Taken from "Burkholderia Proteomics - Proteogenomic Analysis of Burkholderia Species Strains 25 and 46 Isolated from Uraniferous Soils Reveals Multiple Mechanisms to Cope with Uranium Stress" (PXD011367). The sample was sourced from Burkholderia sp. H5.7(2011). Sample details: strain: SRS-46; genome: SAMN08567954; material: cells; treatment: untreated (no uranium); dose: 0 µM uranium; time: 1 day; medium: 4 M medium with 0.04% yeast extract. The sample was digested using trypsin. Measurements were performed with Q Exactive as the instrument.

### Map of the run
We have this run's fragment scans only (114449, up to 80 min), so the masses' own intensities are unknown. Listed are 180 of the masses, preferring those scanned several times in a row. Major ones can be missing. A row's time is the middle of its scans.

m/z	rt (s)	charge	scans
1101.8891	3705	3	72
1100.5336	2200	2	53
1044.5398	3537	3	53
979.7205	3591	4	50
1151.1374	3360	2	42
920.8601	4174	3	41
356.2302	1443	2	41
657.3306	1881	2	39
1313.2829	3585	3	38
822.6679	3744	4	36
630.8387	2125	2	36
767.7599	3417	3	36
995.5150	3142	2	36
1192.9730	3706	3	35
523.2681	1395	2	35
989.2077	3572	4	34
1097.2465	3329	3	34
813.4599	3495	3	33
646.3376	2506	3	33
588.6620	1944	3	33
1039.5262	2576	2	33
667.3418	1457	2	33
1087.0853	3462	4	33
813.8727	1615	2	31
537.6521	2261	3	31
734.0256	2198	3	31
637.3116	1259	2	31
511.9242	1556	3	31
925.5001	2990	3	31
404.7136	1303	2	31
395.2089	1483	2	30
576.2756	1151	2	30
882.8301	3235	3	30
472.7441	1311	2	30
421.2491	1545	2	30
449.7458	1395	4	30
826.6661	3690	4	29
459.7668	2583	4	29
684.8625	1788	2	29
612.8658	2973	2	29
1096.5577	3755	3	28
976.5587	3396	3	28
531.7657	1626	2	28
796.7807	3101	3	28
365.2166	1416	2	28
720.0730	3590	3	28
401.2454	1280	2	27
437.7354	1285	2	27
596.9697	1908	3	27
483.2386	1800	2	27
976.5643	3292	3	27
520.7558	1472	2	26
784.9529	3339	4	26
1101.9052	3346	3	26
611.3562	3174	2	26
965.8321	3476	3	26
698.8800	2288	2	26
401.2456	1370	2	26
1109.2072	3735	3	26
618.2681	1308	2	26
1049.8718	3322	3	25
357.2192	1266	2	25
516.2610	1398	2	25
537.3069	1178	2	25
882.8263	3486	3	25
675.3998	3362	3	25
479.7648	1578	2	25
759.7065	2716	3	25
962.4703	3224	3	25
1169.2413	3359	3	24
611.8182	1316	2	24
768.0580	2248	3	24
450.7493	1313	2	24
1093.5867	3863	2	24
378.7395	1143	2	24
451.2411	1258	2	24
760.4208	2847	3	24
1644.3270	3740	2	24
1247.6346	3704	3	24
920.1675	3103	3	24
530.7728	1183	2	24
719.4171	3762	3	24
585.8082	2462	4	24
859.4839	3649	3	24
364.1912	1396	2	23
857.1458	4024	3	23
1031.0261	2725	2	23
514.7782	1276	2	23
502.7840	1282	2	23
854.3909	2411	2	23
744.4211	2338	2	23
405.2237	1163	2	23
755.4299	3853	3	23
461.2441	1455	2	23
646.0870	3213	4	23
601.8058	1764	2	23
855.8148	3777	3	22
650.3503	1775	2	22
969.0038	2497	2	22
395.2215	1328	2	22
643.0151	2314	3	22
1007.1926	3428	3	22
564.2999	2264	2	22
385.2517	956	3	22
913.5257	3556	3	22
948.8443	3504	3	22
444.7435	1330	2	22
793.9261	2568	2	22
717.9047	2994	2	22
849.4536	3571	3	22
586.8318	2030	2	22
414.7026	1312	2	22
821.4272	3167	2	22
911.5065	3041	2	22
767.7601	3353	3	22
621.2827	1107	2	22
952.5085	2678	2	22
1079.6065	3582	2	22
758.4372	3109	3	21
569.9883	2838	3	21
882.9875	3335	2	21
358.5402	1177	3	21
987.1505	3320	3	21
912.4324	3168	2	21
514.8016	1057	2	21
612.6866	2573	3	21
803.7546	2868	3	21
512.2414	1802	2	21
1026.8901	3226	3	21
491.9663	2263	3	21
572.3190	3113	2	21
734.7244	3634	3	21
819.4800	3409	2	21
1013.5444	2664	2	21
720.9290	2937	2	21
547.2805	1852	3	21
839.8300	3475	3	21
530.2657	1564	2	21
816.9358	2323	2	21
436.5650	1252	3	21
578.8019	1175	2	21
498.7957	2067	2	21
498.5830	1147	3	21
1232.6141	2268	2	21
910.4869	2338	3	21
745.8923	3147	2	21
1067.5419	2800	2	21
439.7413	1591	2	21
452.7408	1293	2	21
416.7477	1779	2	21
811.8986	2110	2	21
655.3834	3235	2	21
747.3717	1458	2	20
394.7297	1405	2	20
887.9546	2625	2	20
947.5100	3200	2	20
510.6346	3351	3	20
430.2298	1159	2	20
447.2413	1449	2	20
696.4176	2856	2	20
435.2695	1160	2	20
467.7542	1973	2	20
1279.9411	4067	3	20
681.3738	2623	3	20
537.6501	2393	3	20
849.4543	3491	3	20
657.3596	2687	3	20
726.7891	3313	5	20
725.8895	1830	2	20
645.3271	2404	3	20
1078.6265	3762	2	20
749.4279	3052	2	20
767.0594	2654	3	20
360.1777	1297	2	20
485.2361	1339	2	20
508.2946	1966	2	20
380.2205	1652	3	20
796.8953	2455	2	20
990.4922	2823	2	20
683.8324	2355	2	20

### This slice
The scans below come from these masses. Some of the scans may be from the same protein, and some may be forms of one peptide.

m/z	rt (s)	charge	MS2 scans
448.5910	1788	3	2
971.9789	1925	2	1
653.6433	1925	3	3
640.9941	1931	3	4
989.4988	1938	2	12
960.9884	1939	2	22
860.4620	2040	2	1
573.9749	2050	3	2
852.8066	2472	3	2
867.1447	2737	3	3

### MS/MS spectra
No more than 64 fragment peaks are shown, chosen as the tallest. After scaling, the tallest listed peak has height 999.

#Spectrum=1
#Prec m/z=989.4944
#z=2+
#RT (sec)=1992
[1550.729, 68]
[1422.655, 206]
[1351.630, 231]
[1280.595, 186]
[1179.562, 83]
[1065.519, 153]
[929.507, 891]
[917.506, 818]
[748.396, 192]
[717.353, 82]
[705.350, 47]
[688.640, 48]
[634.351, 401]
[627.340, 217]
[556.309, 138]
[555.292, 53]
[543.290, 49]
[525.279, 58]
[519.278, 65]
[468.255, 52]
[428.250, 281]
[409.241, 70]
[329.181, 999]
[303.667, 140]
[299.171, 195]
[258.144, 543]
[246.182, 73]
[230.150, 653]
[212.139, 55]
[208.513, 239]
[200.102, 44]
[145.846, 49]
Sequence: [Carbamidomethyl]-SIAVQAATNTTDNPQYVK 0.75
Source protein: Uncharacterized protein (WJ68_12340, A0A118RCC2, Burkholderia ubonensis), if the peptide is right
Peak labels:
246.182 → y2
409.241 → y3
634.351 → y5
748.396 → y6
1065.519 → y9
1179.562 → y10
1280.595 → y11
1351.630 → y12
1550.729 → y14
258.144 → b2
329.181 → b3
428.250 → b4
556.309 → b5
627.340 → b6
230.150 → a2
200.102 → internal QA
299.171 → internal AVQ

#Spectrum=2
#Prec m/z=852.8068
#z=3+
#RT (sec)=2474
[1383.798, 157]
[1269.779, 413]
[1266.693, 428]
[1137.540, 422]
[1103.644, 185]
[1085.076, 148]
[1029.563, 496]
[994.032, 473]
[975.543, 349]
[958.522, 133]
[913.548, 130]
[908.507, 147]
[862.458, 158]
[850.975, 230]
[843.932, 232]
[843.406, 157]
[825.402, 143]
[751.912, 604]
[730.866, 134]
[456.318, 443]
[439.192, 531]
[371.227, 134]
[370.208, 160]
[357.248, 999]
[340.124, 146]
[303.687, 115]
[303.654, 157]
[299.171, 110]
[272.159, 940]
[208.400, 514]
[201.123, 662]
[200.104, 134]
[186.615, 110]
Sequence: SIAVQAATNTTDNPQYVKVVVPIK 0.90
Source protein: Uncharacterized protein (WJ68_12340, A0A118RCC2, Burkholderia ubonensis)
Peak labels:
357.248 → y3
456.318 → y4
1269.779 → y11
850.975 → y15++
958.522 → y17++
994.032 → y18++
1029.563 → y19++
201.123 → b2
272.159 → b3
371.227 → b4
1085.076 → y20-NH3++
299.171 → internal AVQ
370.208 → internal AVQA

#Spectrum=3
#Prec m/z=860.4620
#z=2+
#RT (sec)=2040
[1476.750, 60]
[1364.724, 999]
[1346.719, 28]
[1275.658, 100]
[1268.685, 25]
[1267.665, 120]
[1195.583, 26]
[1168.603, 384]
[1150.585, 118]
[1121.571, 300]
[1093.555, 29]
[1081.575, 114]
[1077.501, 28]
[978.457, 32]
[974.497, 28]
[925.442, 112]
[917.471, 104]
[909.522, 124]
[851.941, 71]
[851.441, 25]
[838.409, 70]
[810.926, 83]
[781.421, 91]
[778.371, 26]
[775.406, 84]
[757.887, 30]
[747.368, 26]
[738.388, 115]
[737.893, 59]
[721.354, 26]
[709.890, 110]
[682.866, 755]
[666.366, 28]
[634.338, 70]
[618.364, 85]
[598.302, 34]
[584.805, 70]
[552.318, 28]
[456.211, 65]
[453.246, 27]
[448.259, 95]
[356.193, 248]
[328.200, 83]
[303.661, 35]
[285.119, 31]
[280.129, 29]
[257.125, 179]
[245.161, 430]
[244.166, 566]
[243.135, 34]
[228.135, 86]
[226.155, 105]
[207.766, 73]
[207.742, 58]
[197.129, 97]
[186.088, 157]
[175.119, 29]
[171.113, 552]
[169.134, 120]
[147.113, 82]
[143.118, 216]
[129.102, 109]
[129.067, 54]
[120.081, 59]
Sequence: VAGQPVSGDKYGIGFPK 0.99
Source protein: Tat (Twin-arginine translocation) pathway signal sequence domain protein (DM43_1162, A0AA88YUQ3, Burkholderia cepacia)
Peak labels:
147.113 → y1
244.166 → y2
448.259 → y4
618.364 → y6
781.421 → y7
909.522 → y8
1081.575 → y10
1168.603 → y11
584.805 → y11++
1267.665 → y12
634.338 → y12++
1364.724 → y13
682.866 → y13++
775.406 → y15++
810.926 → y16++
171.113 → b2
228.135 → b3
356.193 → b4
453.246 → b5
552.318 → b6
1476.750 → b15
129.102 → y1-H2O
226.155 → y2-H2O
1150.585 → y11-H2O
1346.719 → y13-H2O
737.893 → y14-H2O++
738.388 → y14-NH3++
143.118 → a2
328.200 → a4
851.941 → precursor-NH3++
129.067 → internal AG
169.134 → internal PV-CO
186.088 → internal GQ
197.129 → internal PV
257.125 → internal AGQ
456.211 → internal PVSGD
120.081 → imm(F)

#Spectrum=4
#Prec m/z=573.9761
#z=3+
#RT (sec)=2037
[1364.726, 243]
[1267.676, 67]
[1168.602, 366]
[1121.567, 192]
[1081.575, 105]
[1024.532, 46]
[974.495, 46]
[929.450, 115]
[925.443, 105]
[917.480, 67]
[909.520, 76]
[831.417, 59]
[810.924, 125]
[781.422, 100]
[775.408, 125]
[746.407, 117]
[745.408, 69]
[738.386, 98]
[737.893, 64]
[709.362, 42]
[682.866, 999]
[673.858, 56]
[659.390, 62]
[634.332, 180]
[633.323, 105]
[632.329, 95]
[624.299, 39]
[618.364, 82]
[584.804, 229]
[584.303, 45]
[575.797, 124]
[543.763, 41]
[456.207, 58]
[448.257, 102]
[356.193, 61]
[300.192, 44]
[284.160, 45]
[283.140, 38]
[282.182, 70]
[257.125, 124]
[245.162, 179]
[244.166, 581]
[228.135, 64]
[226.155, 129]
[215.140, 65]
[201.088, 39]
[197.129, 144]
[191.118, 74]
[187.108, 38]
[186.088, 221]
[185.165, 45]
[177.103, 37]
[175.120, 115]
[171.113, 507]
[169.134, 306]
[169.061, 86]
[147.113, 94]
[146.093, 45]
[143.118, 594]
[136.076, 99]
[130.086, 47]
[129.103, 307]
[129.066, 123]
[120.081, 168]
The same neutral mass as scan 3, at another charge and at about the same time. Shared peaks include scan 3's y11, y11++, y12, y12++, y13, y13++, y15++ and y16++.
Sequence: VAGQPVSGDKYGIGFPK 0.99
Source protein: Tat (Twin-arginine translocation) pathway signal sequence domain protein (DM43_1162, A0AA88YUQ3, Burkholderia cepacia)
Peak labels:
147.113 → y1
244.166 → y2
448.257 → y4
618.364 → y6
781.422 → y7
909.520 → y8
1081.575 → y10
1168.602 → y11
584.804 → y11++
1267.676 → y12
634.332 → y12++
1364.726 → y13
682.866 → y13++
775.408 → y15++
810.924 → y16++
171.113 → b2
228.135 → b3
356.193 → b4
129.103 → y1-H2O
130.086 → y1-NH3
226.155 → y2-H2O
575.797 → y11-H2O++
673.858 → y13-H2O++
737.893 → y14-H2O++
738.386 → y14-NH3++
143.118 → a2
129.066 → internal AG
169.134 → internal PV-CO
186.088 → internal GQ
187.108 → internal VS
197.129 → internal PV
257.125 → internal AGQ
283.140 → internal GQP
284.160 → internal PVS
456.207 → internal PVSGD
584.303 → internal PVSGDK
120.081 → imm(F)
136.076 → imm(Y)

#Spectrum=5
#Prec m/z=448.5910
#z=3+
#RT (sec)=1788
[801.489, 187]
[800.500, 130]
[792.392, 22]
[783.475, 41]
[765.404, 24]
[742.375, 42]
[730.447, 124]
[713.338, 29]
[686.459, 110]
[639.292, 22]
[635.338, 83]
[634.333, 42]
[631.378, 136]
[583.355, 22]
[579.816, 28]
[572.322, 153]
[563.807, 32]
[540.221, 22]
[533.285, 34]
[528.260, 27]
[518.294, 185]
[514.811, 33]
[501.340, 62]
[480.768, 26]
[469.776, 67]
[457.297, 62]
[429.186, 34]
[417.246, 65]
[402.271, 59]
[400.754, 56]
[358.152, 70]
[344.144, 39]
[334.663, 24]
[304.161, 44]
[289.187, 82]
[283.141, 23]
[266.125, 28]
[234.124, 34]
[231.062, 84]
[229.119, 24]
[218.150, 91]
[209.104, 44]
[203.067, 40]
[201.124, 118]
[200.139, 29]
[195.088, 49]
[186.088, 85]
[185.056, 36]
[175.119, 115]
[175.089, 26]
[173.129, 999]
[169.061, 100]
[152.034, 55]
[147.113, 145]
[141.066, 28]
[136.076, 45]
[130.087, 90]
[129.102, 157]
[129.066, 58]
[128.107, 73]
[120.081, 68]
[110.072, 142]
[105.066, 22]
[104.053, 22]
Sequence: SIDDLNGKVIAAK 0.99
Source protein: Tat (Twin-arginine translocation) pathway signal sequence domain protein (DM43_1162, A0AA88YUQ3, Burkholderia cepacia)
Peak labels:
147.113 → y1
218.150 → y2
289.187 → y3
402.271 → y4
501.340 → y5
686.459 → y7
800.500 → y8
400.754 → y8++
457.297 → y9++
514.811 → y10++
572.322 → y11++
201.124 → b2
563.807 → b11++
129.102 → y1-H2O
130.087 → y1-NH3
200.139 → y2-H2O
783.475 → y8-NH3
173.129 → a2
203.067 → internal DD-CO
229.119 → internal ID
231.062 → internal DD
344.144 → internal IDD
Probably co-isolated: GQYGHAVITLER (3+), giving y1 175.119, b2 186.088, y2 304.161, y3 417.246, y4 518.294, y5 631.378, b7 713.338, y6 730.447, y7 801.489

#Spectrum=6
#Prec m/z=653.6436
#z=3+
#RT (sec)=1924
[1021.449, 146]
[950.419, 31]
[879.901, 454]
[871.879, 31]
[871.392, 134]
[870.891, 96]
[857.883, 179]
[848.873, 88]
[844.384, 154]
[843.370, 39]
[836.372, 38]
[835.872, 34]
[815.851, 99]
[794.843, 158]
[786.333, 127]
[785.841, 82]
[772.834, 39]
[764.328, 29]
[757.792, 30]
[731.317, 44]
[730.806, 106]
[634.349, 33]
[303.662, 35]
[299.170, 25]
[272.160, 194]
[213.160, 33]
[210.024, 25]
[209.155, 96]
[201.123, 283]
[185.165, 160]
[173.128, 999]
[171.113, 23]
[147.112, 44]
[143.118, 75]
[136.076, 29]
Sequence: SIAVQAATNTTDNPQYVK + a calcium ion in place of two protons (+37.947 Da) (site open) 0.40
Source protein: Uncharacterized protein (WJ68_12340, A0A118RCC2, Burkholderia ubonensis), if the peptide is right
Peak labels:
147.112 → y1
634.349 → y5
794.843 → y14++
844.384 → y15++
879.901 → y16++
201.123 → b2
272.160 → b3
785.841 → y14-H2O++
786.333 → y14-NH3++
835.872 → y15-NH3++
870.891 → y16-H2O++
871.392 → y16-NH3++
173.128 → a2
143.118 → internal AV-CO
171.113 → internal AV
299.170 → internal AVQ
136.076 → imm(Y)
836.372 → y15-NH3++ isotope

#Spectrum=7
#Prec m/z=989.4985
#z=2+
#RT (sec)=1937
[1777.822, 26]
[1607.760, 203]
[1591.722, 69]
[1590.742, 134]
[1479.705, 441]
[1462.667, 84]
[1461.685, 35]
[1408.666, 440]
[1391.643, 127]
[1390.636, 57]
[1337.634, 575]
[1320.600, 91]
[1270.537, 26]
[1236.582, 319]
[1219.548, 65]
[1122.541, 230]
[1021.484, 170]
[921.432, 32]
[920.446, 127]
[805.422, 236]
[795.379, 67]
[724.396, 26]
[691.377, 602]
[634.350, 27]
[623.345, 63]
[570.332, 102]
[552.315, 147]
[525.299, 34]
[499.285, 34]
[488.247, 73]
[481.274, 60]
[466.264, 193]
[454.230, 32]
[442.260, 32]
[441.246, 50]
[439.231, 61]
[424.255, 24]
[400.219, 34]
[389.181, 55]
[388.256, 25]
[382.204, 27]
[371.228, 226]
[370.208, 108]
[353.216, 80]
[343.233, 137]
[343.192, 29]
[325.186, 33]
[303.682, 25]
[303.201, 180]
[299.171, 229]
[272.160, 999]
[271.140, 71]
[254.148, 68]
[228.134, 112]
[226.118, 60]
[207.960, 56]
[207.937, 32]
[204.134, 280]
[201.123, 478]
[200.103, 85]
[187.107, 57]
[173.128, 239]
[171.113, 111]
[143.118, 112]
Sequence: no peptide assigned

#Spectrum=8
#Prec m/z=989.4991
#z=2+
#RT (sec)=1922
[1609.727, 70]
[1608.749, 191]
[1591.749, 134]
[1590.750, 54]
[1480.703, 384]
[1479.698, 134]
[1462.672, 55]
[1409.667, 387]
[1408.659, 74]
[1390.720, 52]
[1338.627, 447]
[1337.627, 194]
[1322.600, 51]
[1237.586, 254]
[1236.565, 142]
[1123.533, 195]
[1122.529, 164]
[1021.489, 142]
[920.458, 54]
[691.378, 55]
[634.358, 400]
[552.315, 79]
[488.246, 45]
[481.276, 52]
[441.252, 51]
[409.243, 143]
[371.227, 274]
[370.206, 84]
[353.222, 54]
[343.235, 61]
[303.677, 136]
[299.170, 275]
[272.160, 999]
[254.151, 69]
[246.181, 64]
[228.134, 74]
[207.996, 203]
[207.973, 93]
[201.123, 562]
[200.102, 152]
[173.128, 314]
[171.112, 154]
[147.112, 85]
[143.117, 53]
Relative to scan 2, the neutral mass is about 578.41 Da lighter. The peaks in common include scan 2's b2, b3 and b4.
Sequence: SIAVQAATNTTD[Carbamidomethyl]NPQYVK 0.70
Source protein: Uncharacterized protein (WJ68_12340, A0A118RCC2, Burkholderia ubonensis), if the peptide is right
Peak labels:
147.112 → y1
246.181 → y2
409.243 → y3
634.358 → y5
920.458 → y7
1021.489 → y8
1122.529 → y9
1236.565 → y10
1337.627 → y11
1408.659 → y12
1479.698 → y13
201.123 → b2
272.160 → b3
371.227 → b4
1462.672 → y13-NH3
1590.750 → y14-NH3
254.151 → b3-H2O
353.222 → b4-H2O
481.276 → b5-H2O
552.315 → b6-H2O
173.128 → a2
343.235 → a4
143.117 → internal AV-CO
171.112 → internal AV
200.102 → internal QA
228.134 → internal VQ
299.170 → internal AVQ
370.206 → internal AVQA
488.246 → internal PQYV
1123.533 → y9 isotope

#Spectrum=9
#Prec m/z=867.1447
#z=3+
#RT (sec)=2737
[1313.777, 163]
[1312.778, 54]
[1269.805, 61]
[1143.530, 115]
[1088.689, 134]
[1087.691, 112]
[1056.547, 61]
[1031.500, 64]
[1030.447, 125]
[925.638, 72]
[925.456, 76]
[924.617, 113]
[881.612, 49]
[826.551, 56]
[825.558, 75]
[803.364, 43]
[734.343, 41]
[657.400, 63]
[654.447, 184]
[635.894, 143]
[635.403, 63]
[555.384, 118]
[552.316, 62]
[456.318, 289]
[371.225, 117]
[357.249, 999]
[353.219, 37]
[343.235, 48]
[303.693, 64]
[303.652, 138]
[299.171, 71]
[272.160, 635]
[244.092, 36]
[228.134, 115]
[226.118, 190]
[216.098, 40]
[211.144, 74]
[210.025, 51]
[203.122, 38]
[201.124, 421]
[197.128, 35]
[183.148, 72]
Sequence: SIAVQAATNTTDNPQYVK[Carbamyl]VVVPIK 0.40
Source protein: Uncharacterized protein (WJ68_12340, A0A118RCC2, Burkholderia ubonensis), if the peptide is right
Peak labels:
357.249 → y3
456.318 → y4
555.384 → y5
654.447 → y6
825.558 → y7
924.617 → y8
1087.691 → y9
1312.778 → y11
201.124 → b2
272.160 → b3
371.225 → b4
353.219 → b4-H2O
552.316 → b6-H2O
343.235 → a4
183.148 → internal PI-CO
197.128 → internal VP
211.144 → internal PI
216.098 → internal TN
226.118 → internal PQ
228.134 → internal VQ
299.171 → internal AVQ
1088.689 → y9 isotope

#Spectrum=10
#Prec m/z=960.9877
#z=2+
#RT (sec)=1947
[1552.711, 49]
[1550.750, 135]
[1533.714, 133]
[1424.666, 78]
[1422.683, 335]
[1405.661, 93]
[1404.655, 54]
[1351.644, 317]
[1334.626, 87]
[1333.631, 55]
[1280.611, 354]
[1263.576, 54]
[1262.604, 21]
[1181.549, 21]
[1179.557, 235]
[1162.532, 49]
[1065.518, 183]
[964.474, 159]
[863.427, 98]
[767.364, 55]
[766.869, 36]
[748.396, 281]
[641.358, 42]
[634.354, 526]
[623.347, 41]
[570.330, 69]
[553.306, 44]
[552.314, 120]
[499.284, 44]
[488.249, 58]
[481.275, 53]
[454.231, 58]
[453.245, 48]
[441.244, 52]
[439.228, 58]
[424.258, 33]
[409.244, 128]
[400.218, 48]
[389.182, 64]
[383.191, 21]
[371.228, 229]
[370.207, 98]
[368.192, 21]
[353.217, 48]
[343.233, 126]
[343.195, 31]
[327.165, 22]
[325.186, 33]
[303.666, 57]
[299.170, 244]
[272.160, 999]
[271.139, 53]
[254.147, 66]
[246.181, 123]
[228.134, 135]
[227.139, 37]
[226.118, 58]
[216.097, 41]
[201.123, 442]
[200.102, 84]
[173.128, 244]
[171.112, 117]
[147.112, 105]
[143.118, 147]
Relative to scan 2, the neutral mass is about 635.44 Da lighter. Shared peaks include scan 2's b2, b3 and b4. Shifted by that mass: that scan's y11 to 634.354 (y5 here).
Sequence: SIAVQAATNTTDNPQYVK 0.99
Source protein: Uncharacterized protein (WJ68_12340, A0A118RCC2, Burkholderia ubonensis)
Peak labels:
147.112 → y1
246.181 → y2
409.244 → y3
634.354 → y5
748.396 → y6
863.427 → y7
964.474 → y8
1065.518 → y9
1179.557 → y10
1280.611 → y11
1351.644 → y12
1422.683 → y13
1550.750 → y14
201.123 → b2
272.160 → b3
371.228 → b4
499.284 → b5
570.330 → b6
641.358 → b7
1162.532 → y10-NH3
1262.604 → y11-H2O
1263.576 → y11-NH3
1333.631 → y12-H2O
1334.626 → y12-NH3
1404.655 → y13-H2O
1405.661 → y13-NH3
1533.714 → y14-NH3
766.869 → y14-H2O++
767.364 → y14-NH3++
254.147 → b3-H2O
353.217 → b4-H2O
481.275 → b5-H2O
552.314 → b6-H2O
623.347 → b7-H2O
173.128 → a2
343.233 → a4
143.118 → internal AV-CO
171.112 → internal AV
200.102 → internal QA
216.097 → internal TN
226.118 → internal PQ
228.134 → internal VQ
271.139 → internal QAA
299.170 → internal AVQ
370.207 → internal AVQA
389.182 → internal PQY
488.249 → internal PQYV

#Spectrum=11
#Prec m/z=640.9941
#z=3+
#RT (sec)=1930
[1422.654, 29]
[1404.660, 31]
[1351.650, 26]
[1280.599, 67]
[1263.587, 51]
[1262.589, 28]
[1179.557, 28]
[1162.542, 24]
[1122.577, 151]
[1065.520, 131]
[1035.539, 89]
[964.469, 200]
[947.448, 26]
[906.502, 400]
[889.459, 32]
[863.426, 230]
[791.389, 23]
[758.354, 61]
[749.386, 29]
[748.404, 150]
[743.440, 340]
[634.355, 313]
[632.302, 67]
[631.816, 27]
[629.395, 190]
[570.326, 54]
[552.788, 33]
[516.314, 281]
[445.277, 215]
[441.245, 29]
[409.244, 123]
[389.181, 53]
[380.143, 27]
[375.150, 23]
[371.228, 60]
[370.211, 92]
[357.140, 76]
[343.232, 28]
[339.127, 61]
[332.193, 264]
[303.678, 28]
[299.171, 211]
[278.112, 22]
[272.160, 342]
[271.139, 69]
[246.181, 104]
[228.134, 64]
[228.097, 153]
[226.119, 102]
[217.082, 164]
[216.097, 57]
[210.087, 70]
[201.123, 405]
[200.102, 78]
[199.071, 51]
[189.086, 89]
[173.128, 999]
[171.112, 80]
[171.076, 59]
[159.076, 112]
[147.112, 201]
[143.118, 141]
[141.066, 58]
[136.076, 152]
The same neutral mass as scan 10, in a different charge state and at about the same time. Recurring here: that scan's y5, y6, y7, y8, y9, y10, y11 and y12.
Sequence: SIAVQAATNTTDNPQYVK 0.99
Source protein: Uncharacterized protein (WJ68_12340, A0A118RCC2, Burkholderia ubonensis)
Peak labels:
147.112 → y1
246.181 → y2
409.244 → y3
634.355 → y5
748.404 → y6
863.426 → y7
964.469 → y8
1065.520 → y9
1179.557 → y10
1280.599 → y11
1351.650 → y12
201.123 → b2
272.160 → b3
371.228 → b4
570.326 → b6
947.448 → y8-NH3
1162.542 → y10-NH3
1262.589 → y11-H2O
1263.587 → y11-NH3
632.302 → y11-NH3++
1404.660 → y13-H2O
173.128 → a2
343.232 → a4
143.118 → internal AV-CO
171.112 → internal AV
189.086 → internal TD-CO
199.071 → internal TD-H2O
200.102 → internal QA
216.097 → internal TN
217.082 → internal TD
226.119 → internal PQ
228.134 → internal VQ
271.139 → internal QAA
299.171 → internal AVQ
370.211 → internal AVQA
389.181 → internal PQY
136.076 → imm(Y)
Probably co-isolated: GTSEYNLALGQK (2+), giving b2 159.076, y3 332.193, b4 375.150, y4 445.277, y5 516.314, y6 629.395, y7 743.440, y8 906.502, y9 1035.539, y10 1122.577

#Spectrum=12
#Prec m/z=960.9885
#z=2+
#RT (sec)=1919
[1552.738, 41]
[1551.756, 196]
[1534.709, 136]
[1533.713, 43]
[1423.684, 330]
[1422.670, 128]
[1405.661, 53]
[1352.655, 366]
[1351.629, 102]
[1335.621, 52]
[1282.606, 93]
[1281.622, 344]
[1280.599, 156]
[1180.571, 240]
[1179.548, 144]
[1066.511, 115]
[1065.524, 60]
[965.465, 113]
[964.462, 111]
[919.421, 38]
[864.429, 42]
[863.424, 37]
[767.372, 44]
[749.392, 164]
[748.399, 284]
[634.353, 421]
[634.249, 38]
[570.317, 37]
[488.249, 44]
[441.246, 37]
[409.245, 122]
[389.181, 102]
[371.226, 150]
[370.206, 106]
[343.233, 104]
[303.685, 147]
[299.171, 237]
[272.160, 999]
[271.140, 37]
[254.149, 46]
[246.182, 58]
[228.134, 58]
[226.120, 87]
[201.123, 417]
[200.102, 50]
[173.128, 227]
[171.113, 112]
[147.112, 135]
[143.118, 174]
Same precursor as scan 10 and at about the same time. Recurring here: scan 10's y6, y7, y8, y9, y10, y11, y12 and y13.
Sequence: SIAVQAATNTTDNPQYVK 0.99
Source protein: Uncharacterized protein (WJ68_12340, A0A118RCC2, Burkholderia ubonensis)
Peak labels:
147.112 → y1
246.182 → y2
409.245 → y3
634.353 → y5
748.399 → y6
863.424 → y7
964.462 → y8
1065.524 → y9
1179.548 → y10
1280.599 → y11
1351.629 → y12
1422.670 → y13
201.123 → b2
272.160 → b3
371.226 → b4
570.317 → b6
1405.661 → y13-NH3
1533.713 → y14-NH3
767.372 → y14-NH3++
254.149 → b3-H2O
173.128 → a2
343.233 → a4
143.118 → internal AV-CO
171.113 → internal AV
200.102 → internal QA
226.120 → internal PQ
228.134 → internal VQ
271.140 → internal QAA
299.171 → internal AVQ
370.206 → internal AVQA
389.181 → internal PQY
488.249 → internal PQYV
965.465 → y8 isotope

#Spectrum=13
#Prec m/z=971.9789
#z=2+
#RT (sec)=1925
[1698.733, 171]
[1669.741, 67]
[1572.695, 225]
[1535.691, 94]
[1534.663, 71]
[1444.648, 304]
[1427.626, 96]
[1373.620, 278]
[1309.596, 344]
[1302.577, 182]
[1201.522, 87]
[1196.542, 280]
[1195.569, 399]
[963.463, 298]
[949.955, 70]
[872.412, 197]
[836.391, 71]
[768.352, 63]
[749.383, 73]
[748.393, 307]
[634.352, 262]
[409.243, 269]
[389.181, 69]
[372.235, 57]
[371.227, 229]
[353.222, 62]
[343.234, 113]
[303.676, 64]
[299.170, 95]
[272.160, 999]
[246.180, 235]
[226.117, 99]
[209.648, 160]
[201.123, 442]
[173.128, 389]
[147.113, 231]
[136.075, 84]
Compared with scan 12, the neutral mass is about 21.98 Da heavier. The peaks in common include scan 12's b2, b3, b4, y1, y2, y3, y5 and y6. Moved by the same mass: scan 12's y10 to 1201.522, y11 to 1302.577, y12 to 1373.620, y13 to 1444.648.
Sequence: SIAVQAATNTTDNPQYVK, carrying a sodium ion in place of a proton (+21.982 Da) at an undetermined site 0.90
Source protein: Uncharacterized protein (WJ68_12340, A0A118RCC2, Burkholderia ubonensis)
Peak labels:
147.113 → y1
246.180 → y2
409.243 → y3
634.352 → y5
748.393 → y6
1201.522 → y10
1302.577 → y11
1373.620 → y12
1444.648 → y13
1572.695 → y14
836.391 → y15++
201.123 → b2
272.160 → b3
371.227 → b4
1195.569 → b12
1309.596 → b13
1427.626 → y13-NH3
353.222 → b4-H2O
173.128 → a2
343.234 → a4
963.463 → precursor-NH3++
226.117 → internal PQ
299.170 → internal AVQ
389.181 → internal PQY
136.075 → imm(Y)

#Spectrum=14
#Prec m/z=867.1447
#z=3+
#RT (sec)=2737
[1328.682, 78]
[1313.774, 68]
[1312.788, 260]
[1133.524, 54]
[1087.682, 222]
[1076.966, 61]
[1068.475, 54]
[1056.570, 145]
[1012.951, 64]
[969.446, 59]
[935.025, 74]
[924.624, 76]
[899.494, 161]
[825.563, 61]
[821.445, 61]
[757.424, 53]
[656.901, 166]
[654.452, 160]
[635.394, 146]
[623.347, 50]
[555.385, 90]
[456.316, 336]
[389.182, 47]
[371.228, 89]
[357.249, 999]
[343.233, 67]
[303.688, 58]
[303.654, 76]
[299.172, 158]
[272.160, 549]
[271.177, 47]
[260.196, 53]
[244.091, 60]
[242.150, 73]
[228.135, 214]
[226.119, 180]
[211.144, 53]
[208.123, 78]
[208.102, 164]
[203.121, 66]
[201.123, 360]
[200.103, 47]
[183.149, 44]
Relative to scan 2, the neutral mass is about 43.01 Da heavier. The peaks in common include that scan's b2, b3, b4, y3 and y4. Moved by the same mass: scan 2's y11 to 1312.788.
Sequence: SIAVQAATNTTDNPQYVK[Carbamyl]VVVPIK 0.90
Source protein: Uncharacterized protein (WJ68_12340, A0A118RCC2, Burkholderia ubonensis)
Peak labels:
260.196 → y2
357.249 → y3
456.316 → y4
555.385 → y5
654.452 → y6
924.624 → y8
1087.682 → y9
1312.788 → y11
656.901 → y11++
201.123 → b2
272.160 → b3
371.228 → b4
623.347 → b7-H2O
343.233 → a4
183.149 → internal PI-CO
200.103 → internal QA
211.144 → internal PI
226.119 → internal PQ
228.135 → internal VQ
271.177 → internal VK[Carbamyl]
299.172 → internal AVQ
389.182 → internal PQY

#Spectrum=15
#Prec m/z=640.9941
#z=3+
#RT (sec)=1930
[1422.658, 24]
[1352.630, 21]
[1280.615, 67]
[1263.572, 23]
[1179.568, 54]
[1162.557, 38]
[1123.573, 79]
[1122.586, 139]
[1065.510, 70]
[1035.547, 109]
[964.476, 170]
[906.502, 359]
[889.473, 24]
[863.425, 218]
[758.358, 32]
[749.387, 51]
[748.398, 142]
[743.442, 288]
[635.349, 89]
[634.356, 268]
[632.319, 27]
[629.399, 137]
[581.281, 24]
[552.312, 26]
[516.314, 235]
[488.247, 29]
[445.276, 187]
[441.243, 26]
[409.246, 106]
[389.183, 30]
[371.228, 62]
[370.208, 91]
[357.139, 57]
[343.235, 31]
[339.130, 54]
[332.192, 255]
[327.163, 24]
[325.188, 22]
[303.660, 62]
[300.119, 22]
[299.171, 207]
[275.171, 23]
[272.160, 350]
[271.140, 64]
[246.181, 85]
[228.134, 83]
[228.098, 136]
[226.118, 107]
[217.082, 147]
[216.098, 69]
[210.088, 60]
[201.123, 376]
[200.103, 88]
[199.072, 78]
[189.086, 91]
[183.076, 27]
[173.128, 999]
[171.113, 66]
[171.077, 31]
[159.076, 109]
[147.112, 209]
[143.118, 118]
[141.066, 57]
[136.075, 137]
The same precursor as scan 11 and at about the same time. Shared peaks include that scan's y3, y5, y6, y7, y8, y9, y10 and y11.
Sequence: SIAVQAATNTTDNPQYVK 0.99
Source protein: Uncharacterized protein (WJ68_12340, A0A118RCC2, Burkholderia ubonensis)
Peak labels:
147.112 → y1
246.181 → y2
409.246 → y3
634.356 → y5
748.398 → y6
863.425 → y7
964.476 → y8
1065.510 → y9
1179.568 → y10
1280.615 → y11
201.123 → b2
272.160 → b3
371.228 → b4
581.281 → y10-H2O++
1263.572 → y11-NH3
552.312 → b6-H2O
173.128 → a2
343.235 → a4
143.118 → internal AV-CO
171.113 → internal AV
189.086 → internal TD-CO
199.072 → internal TD-H2O
200.103 → internal QA
216.098 → internal TN
217.082 → internal TD
226.118 → internal PQ
228.134 → internal VQ
271.140 → internal QAA
299.171 → internal AVQ
370.208 → internal AVQA
389.183 → internal PQY
488.247 → internal PQYV
136.075 → imm(Y)
Probably co-isolated: GTSEYNLALGQK (2+), giving b2 159.076, y2 275.171, y3 332.192, y4 445.276, y5 516.314, y6 629.399, y7 743.442, y8 906.502, y9 1035.547, y10 1122.586

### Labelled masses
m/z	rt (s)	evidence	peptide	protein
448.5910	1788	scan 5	SIDDLNGKVIAAK	Tat (Twin-arginine translocation) pathway signal sequence domain protein (A0AA88YUQ3)
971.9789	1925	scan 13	SIAVQAATNTTDNPQYVK with a sodium ion in place of a proton (+21.982 Da) (unlocalised)	Uncharacterized protein (A0A118RCC2)
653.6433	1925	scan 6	SIAVQAATNTTDNPQYVK, carrying a calcium ion in place of two protons (+37.947 Da) at an undetermined site (only a guess)	Uncharacterized protein (A0A118RCC2), if the peptide is right
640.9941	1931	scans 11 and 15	SIAVQAATNTTDNPQYVK	Uncharacterized protein (A0A118RCC2)
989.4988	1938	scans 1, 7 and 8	[Carbamidomethyl]-SIAVQAATNTTDNPQYVK (uncertain)	Uncharacterized protein (A0A118RCC2), if the peptide is right
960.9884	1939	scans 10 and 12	SIAVQAATNTTDNPQYVK	Uncharacterized protein (A0A118RCC2)
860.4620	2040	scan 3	VAGQPVSGDKYGIGFPK	Tat (Twin-arginine translocation) pathway signal sequence domain protein (A0AA88YUQ3)
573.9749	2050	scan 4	VAGQPVSGDKYGIGFPK	Tat (Twin-arginine translocation) pathway signal sequence domain protein (A0AA88YUQ3)
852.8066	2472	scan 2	SIAVQAATNTTDNPQYVKVVVPIK	Uncharacterized protein (A0A118RCC2)
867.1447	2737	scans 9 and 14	SIAVQAATNTTDNPQYVK[Carbamyl]VVVPIK	Uncharacterized protein (A0A118RCC2)

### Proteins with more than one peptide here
- Scans 2, 10, 11, 12, 13, 14 and 15: 2 peptides of Uncharacterized protein (WJ68_12340, A0A118RCC2, Burkholderia ubonensis). These scans cover residues 61-84 of its 127 residues. Scans 1, 6, 8 and 9 may belong here too.
- Scans 3, 4 and 5: 2 peptides of Tat (Twin-arginine translocation) pathway signal sequence domain protein (DM43_1162, A0AA88YUQ3, Burkholderia cepacia). These scans cover residues 126-138 and 198-214 of its 250 residues.